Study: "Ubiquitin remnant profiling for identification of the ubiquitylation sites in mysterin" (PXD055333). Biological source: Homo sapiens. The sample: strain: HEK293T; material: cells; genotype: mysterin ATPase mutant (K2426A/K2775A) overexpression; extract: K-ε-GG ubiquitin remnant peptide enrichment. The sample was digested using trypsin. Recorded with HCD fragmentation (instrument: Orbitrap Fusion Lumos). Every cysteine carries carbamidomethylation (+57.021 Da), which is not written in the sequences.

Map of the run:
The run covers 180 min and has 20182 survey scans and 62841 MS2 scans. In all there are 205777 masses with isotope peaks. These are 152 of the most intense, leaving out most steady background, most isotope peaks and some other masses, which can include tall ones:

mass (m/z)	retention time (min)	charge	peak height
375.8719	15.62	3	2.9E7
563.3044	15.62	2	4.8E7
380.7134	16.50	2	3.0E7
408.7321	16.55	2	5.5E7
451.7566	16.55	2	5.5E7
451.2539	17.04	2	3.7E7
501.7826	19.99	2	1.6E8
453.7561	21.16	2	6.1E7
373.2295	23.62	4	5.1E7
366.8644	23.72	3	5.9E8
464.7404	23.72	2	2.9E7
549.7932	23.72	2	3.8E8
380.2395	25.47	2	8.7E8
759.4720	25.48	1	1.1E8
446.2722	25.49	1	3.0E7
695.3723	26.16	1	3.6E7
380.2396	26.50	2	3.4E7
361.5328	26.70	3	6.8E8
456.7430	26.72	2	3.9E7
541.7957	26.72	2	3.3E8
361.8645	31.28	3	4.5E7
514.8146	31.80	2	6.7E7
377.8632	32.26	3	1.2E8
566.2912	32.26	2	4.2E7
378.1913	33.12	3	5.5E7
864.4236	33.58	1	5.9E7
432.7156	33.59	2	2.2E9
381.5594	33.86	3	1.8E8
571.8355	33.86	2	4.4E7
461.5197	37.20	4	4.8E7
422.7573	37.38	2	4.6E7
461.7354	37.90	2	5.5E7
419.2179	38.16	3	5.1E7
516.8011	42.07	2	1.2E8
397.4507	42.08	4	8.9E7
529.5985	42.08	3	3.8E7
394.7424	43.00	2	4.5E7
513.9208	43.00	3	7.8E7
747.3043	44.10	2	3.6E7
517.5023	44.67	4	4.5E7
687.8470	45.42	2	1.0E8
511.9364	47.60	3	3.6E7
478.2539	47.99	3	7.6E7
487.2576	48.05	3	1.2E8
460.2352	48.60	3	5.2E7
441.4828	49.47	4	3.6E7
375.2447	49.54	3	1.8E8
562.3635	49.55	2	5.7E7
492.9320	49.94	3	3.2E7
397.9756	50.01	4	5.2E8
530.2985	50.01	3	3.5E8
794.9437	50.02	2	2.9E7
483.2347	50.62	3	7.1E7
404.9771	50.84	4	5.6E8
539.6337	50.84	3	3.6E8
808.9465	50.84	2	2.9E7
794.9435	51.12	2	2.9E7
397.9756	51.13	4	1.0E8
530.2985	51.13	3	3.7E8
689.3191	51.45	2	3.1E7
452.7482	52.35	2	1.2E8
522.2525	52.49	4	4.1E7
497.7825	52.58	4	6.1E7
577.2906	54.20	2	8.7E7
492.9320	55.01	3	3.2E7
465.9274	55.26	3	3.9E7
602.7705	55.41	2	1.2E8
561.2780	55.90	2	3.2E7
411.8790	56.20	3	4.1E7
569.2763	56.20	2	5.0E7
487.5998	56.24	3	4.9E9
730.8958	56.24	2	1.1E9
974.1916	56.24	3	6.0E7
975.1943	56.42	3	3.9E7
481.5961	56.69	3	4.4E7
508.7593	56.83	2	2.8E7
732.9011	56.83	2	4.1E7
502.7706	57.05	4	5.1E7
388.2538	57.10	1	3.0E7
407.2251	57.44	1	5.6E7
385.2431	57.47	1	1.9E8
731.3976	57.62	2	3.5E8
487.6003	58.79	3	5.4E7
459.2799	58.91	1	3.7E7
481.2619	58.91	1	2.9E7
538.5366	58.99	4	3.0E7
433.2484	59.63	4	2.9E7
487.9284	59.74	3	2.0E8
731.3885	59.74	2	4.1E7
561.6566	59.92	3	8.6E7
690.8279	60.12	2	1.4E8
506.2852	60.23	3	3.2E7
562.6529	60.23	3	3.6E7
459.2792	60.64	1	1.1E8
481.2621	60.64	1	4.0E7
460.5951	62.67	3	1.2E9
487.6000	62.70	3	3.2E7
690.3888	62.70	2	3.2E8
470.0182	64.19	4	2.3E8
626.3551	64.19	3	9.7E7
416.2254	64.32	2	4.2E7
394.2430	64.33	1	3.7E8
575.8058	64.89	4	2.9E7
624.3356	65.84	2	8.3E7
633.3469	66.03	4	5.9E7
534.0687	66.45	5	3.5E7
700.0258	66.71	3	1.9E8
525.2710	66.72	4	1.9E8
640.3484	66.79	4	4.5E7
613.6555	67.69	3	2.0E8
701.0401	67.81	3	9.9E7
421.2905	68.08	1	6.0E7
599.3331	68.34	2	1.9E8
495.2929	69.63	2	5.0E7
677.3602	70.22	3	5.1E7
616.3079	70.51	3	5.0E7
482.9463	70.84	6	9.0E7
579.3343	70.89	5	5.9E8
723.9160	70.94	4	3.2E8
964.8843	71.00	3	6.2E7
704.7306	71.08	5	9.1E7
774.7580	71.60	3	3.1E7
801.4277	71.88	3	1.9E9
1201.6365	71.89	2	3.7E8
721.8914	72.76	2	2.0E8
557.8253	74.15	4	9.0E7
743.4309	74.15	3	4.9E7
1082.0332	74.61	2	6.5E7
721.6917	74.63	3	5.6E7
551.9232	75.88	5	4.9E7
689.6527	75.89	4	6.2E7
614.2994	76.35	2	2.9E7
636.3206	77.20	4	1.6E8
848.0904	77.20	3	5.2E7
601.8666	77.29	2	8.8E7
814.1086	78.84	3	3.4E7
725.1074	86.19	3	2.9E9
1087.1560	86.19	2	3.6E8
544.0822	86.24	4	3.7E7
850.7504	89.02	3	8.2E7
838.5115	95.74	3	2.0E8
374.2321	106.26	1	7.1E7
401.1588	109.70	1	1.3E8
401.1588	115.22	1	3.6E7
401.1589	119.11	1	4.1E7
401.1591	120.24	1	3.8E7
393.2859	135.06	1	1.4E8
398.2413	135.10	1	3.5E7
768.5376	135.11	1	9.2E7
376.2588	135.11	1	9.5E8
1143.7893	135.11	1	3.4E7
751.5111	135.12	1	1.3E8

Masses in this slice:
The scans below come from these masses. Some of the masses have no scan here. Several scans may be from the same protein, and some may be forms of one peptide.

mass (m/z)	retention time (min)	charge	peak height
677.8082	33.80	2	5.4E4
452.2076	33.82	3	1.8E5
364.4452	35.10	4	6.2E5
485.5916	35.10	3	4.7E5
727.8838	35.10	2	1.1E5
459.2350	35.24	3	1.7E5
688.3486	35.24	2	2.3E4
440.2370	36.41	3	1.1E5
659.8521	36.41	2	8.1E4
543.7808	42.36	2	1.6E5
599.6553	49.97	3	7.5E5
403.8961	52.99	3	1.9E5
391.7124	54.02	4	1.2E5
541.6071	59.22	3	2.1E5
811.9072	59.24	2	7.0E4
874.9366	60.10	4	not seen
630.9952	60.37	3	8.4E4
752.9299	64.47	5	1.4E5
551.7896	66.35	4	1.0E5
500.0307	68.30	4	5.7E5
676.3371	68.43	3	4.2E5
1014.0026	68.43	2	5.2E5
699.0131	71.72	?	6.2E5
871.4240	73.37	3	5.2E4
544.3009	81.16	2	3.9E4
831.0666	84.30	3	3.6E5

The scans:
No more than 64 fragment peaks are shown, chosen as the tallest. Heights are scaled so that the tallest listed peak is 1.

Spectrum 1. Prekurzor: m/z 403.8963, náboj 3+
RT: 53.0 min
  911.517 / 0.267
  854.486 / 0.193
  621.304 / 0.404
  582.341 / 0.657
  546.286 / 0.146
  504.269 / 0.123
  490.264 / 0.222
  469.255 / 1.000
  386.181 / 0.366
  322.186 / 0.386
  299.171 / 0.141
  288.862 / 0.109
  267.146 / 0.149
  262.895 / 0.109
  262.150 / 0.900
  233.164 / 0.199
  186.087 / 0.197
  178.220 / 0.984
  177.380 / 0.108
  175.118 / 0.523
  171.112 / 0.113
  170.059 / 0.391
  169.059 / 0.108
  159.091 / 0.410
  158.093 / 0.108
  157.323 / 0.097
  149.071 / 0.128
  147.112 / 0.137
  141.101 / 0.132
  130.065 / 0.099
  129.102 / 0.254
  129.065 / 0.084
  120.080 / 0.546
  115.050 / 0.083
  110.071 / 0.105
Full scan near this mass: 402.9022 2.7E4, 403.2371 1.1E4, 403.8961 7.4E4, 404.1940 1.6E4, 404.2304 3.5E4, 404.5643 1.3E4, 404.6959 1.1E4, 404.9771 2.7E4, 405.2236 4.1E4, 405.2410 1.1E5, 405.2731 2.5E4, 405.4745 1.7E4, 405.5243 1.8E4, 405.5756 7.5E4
Peak identities: 120.08 imm. F, 158.09 y1-NH3, 171.11 b2, 175.12 y1, 299.17 b3, 322.19 y2, 469.26 y3, 582.34 y4, 911.52 y6
Candidate: IGQSK(+114.04)IFFR [99%]
From: Myosin-10 (MYH10, P35580) (or a close relative)

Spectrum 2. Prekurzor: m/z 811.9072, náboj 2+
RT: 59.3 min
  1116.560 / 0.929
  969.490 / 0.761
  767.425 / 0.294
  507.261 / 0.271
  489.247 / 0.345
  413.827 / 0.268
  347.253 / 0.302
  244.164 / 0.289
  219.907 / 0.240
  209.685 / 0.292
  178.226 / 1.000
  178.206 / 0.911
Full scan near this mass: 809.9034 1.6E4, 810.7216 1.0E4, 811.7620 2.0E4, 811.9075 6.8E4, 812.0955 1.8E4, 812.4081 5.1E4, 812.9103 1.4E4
Peak identities: 489.25 b3-H2O, 507.26 b3, 767.43 y7, 969.49 y9, 1116.56 y10
Candidate: YTK(+114.04)FSDSYASVIK [90%]
From: CTP synthase 1 (CTPS1, P17812)

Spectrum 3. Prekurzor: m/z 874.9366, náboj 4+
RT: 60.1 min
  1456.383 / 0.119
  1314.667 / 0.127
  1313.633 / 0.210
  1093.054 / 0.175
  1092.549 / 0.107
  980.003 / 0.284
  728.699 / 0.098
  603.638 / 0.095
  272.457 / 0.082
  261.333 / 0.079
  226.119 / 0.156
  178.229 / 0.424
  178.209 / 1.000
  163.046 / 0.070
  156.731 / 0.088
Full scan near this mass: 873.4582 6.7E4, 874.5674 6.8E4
Peak identities: 728.70 y19+++, 980.00 y17++, 1092.55 y19++, 1093.05 y19++ iso1, 1313.63 b11
Candidate: ENFCNIHVSLVPQPSSTGEQK(+114.04)TKPTQNSVR [35%]; or ENFCNIHVSLVPQPSSTGEQKTK(+114.04)PTQNSVR [25%]
The site of the modification is ambiguous.
From: CTP synthase 1 (CTPS1, P17812), if the peptide is right

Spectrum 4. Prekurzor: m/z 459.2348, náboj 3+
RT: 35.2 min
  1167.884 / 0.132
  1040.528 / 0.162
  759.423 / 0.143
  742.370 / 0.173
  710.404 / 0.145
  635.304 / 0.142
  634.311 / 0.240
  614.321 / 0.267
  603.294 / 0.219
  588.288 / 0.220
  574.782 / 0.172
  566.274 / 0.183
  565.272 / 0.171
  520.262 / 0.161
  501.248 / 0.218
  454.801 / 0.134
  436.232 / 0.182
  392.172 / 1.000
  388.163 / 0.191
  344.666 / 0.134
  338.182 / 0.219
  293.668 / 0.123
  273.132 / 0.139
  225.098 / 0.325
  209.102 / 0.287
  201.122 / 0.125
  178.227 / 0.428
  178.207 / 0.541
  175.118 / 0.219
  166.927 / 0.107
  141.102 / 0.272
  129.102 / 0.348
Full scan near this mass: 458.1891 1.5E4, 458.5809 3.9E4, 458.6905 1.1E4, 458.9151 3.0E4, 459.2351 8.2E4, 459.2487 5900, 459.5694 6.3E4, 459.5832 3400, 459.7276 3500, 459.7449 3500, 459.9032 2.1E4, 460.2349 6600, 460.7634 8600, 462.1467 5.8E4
Peak identities: 175.12 y1, 201.12 b2, 338.18 b3, 388.16 internal SHY, 392.17 y3, 501.25 b4, 588.29 y8++, 614.32 b5, 634.31 y4
Candidate: LSHYLQK(+114.04)GCR [99%]
From: CTP synthase 1 (CTPS1, P17812)

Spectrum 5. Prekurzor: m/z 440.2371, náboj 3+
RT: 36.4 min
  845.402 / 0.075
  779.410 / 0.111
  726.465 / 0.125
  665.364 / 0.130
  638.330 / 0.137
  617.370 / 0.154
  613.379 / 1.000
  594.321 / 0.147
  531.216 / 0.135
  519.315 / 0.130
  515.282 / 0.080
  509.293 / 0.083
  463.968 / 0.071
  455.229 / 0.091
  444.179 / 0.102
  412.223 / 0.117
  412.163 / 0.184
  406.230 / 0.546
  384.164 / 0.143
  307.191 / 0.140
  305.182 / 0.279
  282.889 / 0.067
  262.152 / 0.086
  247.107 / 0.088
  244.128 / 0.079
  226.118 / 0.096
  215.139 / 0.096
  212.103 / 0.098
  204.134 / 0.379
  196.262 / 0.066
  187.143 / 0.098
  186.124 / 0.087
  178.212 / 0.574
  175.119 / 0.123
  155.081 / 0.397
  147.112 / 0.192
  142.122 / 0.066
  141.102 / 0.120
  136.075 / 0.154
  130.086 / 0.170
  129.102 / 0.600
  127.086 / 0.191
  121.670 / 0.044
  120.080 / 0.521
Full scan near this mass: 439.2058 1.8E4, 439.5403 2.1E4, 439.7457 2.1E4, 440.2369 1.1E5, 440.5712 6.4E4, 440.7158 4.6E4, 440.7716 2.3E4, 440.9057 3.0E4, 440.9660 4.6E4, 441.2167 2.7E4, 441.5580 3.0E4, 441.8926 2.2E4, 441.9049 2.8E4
Peak identities: 129.10 y1-H2O, 130.09 y1-NH3, 147.11 y1, 186.12 y2-H2O, 187.14 a2, 204.13 y2, 215.14 b2, 305.18 y3, 406.23 y4, 519.32 y5, 845.40 y8-NH3
Candidate: LTK(+114.04)DNNLTTGK [99%]
From: CTP synthase 1 (CTPS1, P17812)

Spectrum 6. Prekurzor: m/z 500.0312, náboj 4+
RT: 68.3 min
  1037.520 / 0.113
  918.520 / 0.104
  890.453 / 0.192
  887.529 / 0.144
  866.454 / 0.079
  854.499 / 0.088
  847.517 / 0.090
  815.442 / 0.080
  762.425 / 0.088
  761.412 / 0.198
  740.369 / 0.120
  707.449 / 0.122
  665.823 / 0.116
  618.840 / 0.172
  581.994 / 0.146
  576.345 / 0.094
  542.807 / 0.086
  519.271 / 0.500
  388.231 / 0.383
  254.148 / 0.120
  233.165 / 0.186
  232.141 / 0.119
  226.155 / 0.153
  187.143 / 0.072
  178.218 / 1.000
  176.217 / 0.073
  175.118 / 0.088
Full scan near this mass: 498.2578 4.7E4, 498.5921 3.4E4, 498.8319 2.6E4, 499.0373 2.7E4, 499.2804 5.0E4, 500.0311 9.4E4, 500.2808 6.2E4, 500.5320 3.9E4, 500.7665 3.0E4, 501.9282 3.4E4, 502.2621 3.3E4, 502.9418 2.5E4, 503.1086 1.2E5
Peak identities: 175.12 y1, 226.16 a3, 232.14 y2, 254.15 b3, 388.23 y4, 519.27 y5, 581.99 y15+++, 761.41 y6, 815.44 y14-NH3++, 890.45 y7, 1037.52 y8
Candidate: GPVPAKPTVLFEK(+114.04)MGVGR [99%]
From: Microtubule-associated protein 1S (MAP1S, Q66K74)

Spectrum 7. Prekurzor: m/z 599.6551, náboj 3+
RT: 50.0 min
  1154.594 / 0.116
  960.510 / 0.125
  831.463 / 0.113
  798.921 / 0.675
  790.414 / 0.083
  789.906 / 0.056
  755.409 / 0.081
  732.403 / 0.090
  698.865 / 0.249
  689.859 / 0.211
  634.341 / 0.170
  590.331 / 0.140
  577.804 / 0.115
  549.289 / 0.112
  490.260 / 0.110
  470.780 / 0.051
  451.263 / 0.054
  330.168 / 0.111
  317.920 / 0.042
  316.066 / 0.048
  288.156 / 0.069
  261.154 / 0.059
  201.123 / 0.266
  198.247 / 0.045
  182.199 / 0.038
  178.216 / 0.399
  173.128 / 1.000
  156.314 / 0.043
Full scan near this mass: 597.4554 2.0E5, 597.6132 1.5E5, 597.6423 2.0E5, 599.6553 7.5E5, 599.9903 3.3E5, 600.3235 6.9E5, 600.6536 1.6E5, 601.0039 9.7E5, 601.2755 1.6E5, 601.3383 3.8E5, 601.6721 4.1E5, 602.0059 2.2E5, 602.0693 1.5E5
Peak identities: 173.13 a2, 201.12 b2, 261.15 y2, 288.16 b3, 330.17 internal SIE, 490.26 y4, 549.29 y8++, 577.80 y9++, 634.34 y10++, 689.86 y11-H2O++, 698.87 y11++, 732.40 y5, 755.41 y12++, 789.91 y13-H2O++, 790.41 y13-NH3++, 798.92 y13++, 831.46 y6, 960.51 y7, 1154.59 y9
Candidate: SLSIEIGHEVK(+114.04)TQNK [99%]
From: BET1 homolog (BET1, O15155)

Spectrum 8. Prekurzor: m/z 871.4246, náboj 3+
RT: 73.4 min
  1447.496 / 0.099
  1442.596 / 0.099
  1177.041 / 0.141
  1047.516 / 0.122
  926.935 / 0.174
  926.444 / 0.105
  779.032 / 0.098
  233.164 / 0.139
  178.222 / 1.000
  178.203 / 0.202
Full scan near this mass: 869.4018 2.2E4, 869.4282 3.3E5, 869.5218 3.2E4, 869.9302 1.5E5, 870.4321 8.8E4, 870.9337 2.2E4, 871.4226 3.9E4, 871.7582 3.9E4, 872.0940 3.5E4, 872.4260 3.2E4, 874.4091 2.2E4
Peak identities: 233.16 a2, 926.44 y17++, 1047.52 b17++
Candidate: FIEEK(+114.04)SSFEYGQVNHALAAAMR [60%]
From: Gamma-tubulin complex component 2 (TUBGCP2, Q9BSJ2), if the peptide is right

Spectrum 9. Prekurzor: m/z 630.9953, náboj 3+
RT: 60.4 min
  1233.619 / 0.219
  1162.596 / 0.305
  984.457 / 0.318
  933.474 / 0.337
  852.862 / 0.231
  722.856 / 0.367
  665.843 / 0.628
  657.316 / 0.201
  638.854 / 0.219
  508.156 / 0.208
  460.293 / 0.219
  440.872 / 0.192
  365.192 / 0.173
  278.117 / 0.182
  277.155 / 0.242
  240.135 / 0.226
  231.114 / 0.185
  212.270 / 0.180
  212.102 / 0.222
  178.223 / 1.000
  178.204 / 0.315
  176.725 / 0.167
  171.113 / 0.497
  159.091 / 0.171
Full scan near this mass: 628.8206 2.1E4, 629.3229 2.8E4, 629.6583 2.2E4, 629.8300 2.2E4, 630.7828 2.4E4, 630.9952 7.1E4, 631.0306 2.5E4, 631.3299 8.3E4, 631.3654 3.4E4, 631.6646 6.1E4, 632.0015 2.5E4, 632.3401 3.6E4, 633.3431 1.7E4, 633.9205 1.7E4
Peak identities: 159.09 imm. W, 171.11 b2, 212.10 internal NP, 277.16 internal IY, 460.29 y3, 657.32 y11-NH3++, 665.84 y11++, 722.86 y12++, 933.47 y7, 1162.60 y9, 1233.62 y10
Candidate: AVIYNPATQADWTAK(+114.04)K [75%]; or AVIYNPATQADWTAKK(+114.04) [15%]
The site of the modification is ambiguous.
From: Myosin-10 (MYH10, P35580)

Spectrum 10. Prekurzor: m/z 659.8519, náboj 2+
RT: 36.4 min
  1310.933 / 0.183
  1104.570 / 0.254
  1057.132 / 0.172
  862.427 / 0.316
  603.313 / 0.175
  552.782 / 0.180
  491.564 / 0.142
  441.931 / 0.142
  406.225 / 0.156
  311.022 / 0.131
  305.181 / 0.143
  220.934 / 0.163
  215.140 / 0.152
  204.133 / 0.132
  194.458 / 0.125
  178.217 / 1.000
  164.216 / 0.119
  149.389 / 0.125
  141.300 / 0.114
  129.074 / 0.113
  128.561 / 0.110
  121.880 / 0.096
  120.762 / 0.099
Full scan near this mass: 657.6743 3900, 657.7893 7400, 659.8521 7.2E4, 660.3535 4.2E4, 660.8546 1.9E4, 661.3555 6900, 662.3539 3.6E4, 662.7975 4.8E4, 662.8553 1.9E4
Same neutral mass as scan 5, in a different charge state and at about the same time. The peaks in common include that scan's b2, y2, y3 and y4.
Peak identities: 204.13 y2, 215.14 b2, 305.18 y3, 406.23 y4, 552.78 y9++, 603.31 y10++, 862.43 y8, 1104.57 y9
Candidate: LTK(+114.04)DNNLTTGK [99%]
From: CTP synthase 1 (CTPS1, P17812)

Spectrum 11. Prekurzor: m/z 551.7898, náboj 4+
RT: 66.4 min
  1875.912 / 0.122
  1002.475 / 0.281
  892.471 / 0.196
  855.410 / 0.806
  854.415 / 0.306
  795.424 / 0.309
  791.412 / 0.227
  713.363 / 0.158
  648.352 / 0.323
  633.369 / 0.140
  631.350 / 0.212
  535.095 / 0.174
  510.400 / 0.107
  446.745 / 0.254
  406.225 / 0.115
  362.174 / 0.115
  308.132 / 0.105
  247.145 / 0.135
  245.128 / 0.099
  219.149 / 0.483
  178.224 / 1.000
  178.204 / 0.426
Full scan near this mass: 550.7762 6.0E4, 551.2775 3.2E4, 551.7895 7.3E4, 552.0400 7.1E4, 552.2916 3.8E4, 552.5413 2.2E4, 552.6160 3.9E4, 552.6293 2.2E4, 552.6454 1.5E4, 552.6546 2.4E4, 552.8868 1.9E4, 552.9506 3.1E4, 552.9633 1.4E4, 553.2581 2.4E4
Peak identities: 406.23 y4, 446.75 y8++, 648.35 y6, 795.42 y7, 892.47 b7
Candidate: QAHELAK(+114.04)SYGIPFIETSAK [90%]
From: GTPase NRas (NRAS, P01111)

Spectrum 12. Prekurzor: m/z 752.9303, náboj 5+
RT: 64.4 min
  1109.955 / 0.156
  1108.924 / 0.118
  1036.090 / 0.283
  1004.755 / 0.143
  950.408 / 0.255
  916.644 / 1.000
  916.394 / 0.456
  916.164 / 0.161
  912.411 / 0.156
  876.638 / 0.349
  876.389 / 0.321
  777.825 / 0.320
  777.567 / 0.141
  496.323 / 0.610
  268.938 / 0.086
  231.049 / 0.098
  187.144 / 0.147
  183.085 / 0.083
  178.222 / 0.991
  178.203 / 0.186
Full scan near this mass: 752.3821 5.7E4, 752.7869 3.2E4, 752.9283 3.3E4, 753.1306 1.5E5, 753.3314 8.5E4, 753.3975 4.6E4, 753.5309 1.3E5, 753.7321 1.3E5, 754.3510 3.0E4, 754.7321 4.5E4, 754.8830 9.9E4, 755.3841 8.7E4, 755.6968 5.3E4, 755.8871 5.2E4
Peak identities: nothing assigned
Candidate: unknown

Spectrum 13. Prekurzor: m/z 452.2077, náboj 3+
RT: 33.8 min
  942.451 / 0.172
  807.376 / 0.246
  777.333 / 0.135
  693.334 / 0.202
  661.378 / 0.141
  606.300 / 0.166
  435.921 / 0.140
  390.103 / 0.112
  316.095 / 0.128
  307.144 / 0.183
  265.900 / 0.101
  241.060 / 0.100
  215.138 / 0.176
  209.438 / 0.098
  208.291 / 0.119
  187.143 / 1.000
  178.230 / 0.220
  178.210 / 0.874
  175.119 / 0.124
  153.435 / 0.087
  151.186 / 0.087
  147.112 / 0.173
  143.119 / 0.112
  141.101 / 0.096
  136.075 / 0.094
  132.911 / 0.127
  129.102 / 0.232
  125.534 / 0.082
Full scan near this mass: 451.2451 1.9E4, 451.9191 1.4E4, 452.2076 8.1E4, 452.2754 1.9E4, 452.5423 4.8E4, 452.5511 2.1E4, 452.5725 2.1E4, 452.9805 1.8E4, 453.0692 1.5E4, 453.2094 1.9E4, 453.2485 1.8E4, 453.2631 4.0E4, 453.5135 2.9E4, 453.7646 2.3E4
Peak identities: 129.10 y1-H2O, 147.11 y1, 187.14 a2, 215.14 b2, 307.14 y2, 606.30 y4, 693.33 y5, 807.38 y6
Candidate: TLDSMNSK(+114.04)GCK [98%]
From: Glycogen [starch] synthase, muscle (GYS1, P13807)

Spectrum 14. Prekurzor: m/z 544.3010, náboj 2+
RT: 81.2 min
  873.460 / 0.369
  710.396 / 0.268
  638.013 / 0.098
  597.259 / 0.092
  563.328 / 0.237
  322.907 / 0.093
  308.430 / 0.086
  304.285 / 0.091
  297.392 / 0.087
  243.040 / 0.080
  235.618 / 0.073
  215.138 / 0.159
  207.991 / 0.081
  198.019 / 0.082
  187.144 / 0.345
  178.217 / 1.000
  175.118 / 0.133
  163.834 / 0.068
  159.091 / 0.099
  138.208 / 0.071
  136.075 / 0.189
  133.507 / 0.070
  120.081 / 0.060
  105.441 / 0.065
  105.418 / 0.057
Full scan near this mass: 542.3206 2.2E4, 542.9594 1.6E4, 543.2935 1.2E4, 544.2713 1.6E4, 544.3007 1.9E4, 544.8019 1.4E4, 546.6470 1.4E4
Peak identities: 120.08 imm. F, 136.08 imm. Y, 175.12 y1, 187.14 a2, 215.14 b2, 563.33 y5, 710.40 y6, 873.46 y7
Candidate: TLYFFIAGR [90%]
From: Glycogen [starch] synthase, muscle (GYS1, P13807)

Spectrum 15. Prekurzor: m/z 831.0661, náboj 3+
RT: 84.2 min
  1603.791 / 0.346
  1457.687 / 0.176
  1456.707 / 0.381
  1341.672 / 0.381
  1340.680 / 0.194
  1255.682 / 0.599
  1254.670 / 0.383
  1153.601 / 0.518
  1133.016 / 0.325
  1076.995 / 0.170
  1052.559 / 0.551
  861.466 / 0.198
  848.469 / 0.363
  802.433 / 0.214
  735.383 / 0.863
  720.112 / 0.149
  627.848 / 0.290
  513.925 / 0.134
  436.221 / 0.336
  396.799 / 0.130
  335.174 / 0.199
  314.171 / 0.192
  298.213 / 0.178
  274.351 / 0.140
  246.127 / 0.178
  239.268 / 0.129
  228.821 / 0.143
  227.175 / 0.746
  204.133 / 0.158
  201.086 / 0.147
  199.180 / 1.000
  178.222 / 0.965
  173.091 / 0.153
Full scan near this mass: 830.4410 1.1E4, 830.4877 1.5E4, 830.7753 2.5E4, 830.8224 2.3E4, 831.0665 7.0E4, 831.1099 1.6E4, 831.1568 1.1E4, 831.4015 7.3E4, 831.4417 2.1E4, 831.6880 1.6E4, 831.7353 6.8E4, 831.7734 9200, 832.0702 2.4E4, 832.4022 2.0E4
Peak identities: 173.09 internal AE-CO, 199.18 a2, 201.09 internal AE, 204.13 y2, 227.18 b2, 298.21 b3, 314.17 internal LAE, 335.17 y3, 436.22 y4, 735.38 y6, 848.47 y7, 1052.56 y9, 1133.02 y20++, 1153.60 y10, 1254.67 y11, 1341.67 y12, 1456.71 y13, 1603.79 y14
Candidate: LLAEMDSQFDSTTGFLGK(+114.04)TMGK [99%]
From: BET1 homolog (BET1, O15155)

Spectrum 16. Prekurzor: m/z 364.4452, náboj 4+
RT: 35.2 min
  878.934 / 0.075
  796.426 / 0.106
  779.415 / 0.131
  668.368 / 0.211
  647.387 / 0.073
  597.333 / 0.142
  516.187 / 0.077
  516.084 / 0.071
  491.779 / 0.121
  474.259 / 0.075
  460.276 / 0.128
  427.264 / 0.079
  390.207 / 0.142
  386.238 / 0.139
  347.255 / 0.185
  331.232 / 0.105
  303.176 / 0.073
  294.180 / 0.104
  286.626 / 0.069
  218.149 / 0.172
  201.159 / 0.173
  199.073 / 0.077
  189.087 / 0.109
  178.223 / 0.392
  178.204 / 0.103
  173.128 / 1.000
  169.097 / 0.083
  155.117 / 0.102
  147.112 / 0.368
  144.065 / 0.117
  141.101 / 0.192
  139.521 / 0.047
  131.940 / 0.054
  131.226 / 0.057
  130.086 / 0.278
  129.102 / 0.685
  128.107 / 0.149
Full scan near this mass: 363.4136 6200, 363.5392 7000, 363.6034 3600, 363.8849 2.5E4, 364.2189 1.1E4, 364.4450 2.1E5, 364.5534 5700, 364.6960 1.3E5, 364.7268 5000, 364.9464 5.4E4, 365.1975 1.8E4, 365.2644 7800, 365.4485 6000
Peak identities: 129.10 y1-H2O, 130.09 y1-NH3, 147.11 y1, 173.13 a2, 218.15 y2, 331.23 y3, 390.21 y7-NH3++, 460.28 y4, 597.33 y5, 668.37 y6, 796.43 y7
Candidate: TVDTK(+114.04)QAHELAK [99%]
From: GTPase NRas (NRAS, P01111)

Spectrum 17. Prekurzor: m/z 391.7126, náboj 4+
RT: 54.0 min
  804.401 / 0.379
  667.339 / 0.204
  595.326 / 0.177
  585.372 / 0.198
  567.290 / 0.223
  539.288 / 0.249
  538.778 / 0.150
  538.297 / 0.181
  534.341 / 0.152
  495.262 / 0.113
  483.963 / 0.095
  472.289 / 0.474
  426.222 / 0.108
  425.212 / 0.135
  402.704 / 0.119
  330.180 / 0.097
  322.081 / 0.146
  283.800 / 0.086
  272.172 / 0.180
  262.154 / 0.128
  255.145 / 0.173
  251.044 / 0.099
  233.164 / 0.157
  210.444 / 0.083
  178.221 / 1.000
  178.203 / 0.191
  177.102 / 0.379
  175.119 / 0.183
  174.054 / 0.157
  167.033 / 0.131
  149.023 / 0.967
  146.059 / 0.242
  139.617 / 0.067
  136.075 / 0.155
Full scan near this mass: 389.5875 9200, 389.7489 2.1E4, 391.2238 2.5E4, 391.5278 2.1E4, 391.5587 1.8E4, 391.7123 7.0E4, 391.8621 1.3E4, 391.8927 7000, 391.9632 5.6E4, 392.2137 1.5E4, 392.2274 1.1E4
Peak identities: 136.08 imm. Y, 175.12 y1, 262.15 y2, 402.70 y6++, 425.21 y3, 538.30 y4, 567.29 y8++, 667.34 y5, 804.40 y6
Candidate: LGFISK(+114.04)HELYSR [99%]
From: General vesicular transport factor p115 (USO1, O60763)

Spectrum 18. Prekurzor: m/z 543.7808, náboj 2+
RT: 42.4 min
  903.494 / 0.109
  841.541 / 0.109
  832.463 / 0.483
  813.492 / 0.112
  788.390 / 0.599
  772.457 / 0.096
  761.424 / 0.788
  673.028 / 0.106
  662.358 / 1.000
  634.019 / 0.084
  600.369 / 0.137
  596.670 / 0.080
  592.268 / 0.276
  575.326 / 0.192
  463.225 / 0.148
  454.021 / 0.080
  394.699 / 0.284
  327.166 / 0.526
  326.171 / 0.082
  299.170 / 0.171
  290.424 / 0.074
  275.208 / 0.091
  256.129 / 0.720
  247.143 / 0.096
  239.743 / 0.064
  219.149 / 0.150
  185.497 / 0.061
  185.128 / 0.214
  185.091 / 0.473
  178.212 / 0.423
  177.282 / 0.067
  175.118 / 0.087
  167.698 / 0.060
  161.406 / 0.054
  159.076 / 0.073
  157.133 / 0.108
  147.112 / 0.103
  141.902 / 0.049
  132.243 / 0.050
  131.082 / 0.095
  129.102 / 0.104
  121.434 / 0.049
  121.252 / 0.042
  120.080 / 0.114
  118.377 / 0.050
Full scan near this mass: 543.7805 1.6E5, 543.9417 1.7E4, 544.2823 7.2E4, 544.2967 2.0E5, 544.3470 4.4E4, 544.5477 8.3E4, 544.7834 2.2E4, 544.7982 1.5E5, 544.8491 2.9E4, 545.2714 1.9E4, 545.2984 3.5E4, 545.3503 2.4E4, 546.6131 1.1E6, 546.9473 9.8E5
Peak identities: 157.13 a2, 175.12 y1, 185.13 b2, 299.17 b3, 326.17 internal PVE, 394.70 y8++, 463.23 y5, 592.27 y6, 788.39 y8
Candidate: IANPVEGSSGR [99%]
From: Poly(rC)-binding protein 1 (PCBP1, Q15365)

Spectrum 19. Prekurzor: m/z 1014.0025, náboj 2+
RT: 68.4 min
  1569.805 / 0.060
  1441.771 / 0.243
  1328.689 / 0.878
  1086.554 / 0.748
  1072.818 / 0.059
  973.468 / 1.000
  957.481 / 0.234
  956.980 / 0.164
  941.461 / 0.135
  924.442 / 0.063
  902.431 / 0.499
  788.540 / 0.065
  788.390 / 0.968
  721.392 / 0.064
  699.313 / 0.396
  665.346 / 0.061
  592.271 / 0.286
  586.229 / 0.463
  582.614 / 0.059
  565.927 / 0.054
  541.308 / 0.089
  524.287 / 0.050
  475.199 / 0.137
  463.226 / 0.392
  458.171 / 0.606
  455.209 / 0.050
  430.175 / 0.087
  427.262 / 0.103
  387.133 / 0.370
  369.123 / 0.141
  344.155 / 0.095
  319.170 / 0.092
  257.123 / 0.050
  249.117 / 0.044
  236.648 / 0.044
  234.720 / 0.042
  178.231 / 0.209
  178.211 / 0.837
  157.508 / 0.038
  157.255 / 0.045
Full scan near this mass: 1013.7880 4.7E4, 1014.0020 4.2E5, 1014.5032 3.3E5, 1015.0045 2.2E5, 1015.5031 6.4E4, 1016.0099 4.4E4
Against scan 18, the neutral mass is about 940.44 Da heavier. Shared peaks include that scan's y5, y6 and y8.
Peak identities: 257.12 internal GAQ, 319.17 y3, 344.16 internal SGAQ, 369.12 b4-H2O, 387.13 b4, 430.18 a5, 458.17 b5, 463.23 y5, 541.31 internal K(+114.04)IAN, 586.23 b6, 592.27 y6, 699.31 b7, 721.39 y13++, 788.39 y8, 902.43 y9, 973.47 y10, 1086.55 y11, 1328.69 y12, 1441.77 y13
Candidate: (-17.03)-QMSGAQIK(+114.04)IANPVEGSSGR [99%]
From: Poly(rC)-binding protein 1 (PCBP1, Q15365)

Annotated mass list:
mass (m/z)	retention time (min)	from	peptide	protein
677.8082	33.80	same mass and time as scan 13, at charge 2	TLDSMNSK(+114.04)GCK	GYS1
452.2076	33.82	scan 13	TLDSMNSK(+114.04)GCK	GYS1
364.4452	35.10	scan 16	TVDTK(+114.04)QAHELAK	NRAS
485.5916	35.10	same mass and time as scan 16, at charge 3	TVDTK(+114.04)QAHELAK	NRAS
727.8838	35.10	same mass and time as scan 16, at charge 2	TVDTK(+114.04)QAHELAK	NRAS
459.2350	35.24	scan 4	LSHYLQK(+114.04)GCR	CTPS1
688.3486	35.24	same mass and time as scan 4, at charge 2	LSHYLQK(+114.04)GCR	CTPS1
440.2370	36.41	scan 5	LTK(+114.04)DNNLTTGK	CTPS1
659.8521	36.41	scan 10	LTK(+114.04)DNNLTTGK	CTPS1
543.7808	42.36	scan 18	IANPVEGSSGR	PCBP1
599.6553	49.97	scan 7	SLSIEIGHEVK(+114.04)TQNK	BET1
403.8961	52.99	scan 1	IGQSK(+114.04)IFFR	MYH10 (or a close relative)
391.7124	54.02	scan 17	LGFISK(+114.04)HELYSR	USO1
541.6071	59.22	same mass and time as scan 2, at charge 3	YTK(+114.04)FSDSYASVIK	CTPS1
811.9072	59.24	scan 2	YTK(+114.04)FSDSYASVIK	CTPS1
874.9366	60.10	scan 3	ENFCNIHVSLVPQPSSTGEQK(+114.04)TKPTQNSVR (only a guess)	CTPS1, if the peptide is right
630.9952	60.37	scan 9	AVIYNPATQADWTAK(+114.04)K (site uncertain)	MYH10
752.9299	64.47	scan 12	unknown	-
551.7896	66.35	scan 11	QAHELAK(+114.04)SYGIPFIETSAK	NRAS
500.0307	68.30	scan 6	GPVPAKPTVLFEK(+114.04)MGVGR	MAP1S
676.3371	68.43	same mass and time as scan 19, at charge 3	(-17.03)-QMSGAQIK(+114.04)IANPVEGSSGR	PCBP1
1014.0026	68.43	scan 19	(-17.03)-QMSGAQIK(+114.04)IANPVEGSSGR	PCBP1
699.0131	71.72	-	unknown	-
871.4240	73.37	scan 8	FIEEK(+114.04)SSFEYGQVNHALAAAMR (uncertain)	TUBGCP2, if the peptide is right
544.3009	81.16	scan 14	TLYFFIAGR	GYS1
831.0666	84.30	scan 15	LLAEMDSQFDSTTGFLGK(+114.04)TMGK	BET1

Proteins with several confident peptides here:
- Scans 1 and 9: 2 peptides of Myosin-10 (MYH10, P35580). These scans cover residues 19-34 and 763-771 of its 1976 residues. 1 of the peptides could also come from a close relative.
- Scans 2, 4, 5 and 10: 3 peptides of CTP synthase 1 (CTPS1, P17812). These scans cover residues 82-92, 307-319 and 551-560 of its 591 residues. Scan 3 may belong here too.
- Scans 7 and 15: 2 peptides of BET1 homolog (BET1, O15155). These scans cover residues 48-84 of its 118 residues.
- Scans 11 and 16: 2 peptides of GTPase NRas (NRAS, P01111). These scans cover residues 124-147 of its 189 residues.
- Scans 13 and 14: 2 peptides of Glycogen [starch] synthase, muscle (GYS1, P13807). These scans cover residues 90-100 and 323-331 of its 737 residues.
- Scans 18 and 19: 2 peptides of Poly(rC)-binding protein 1 (PCBP1, Q15365). These scans cover residues 307-325 of its 356 residues.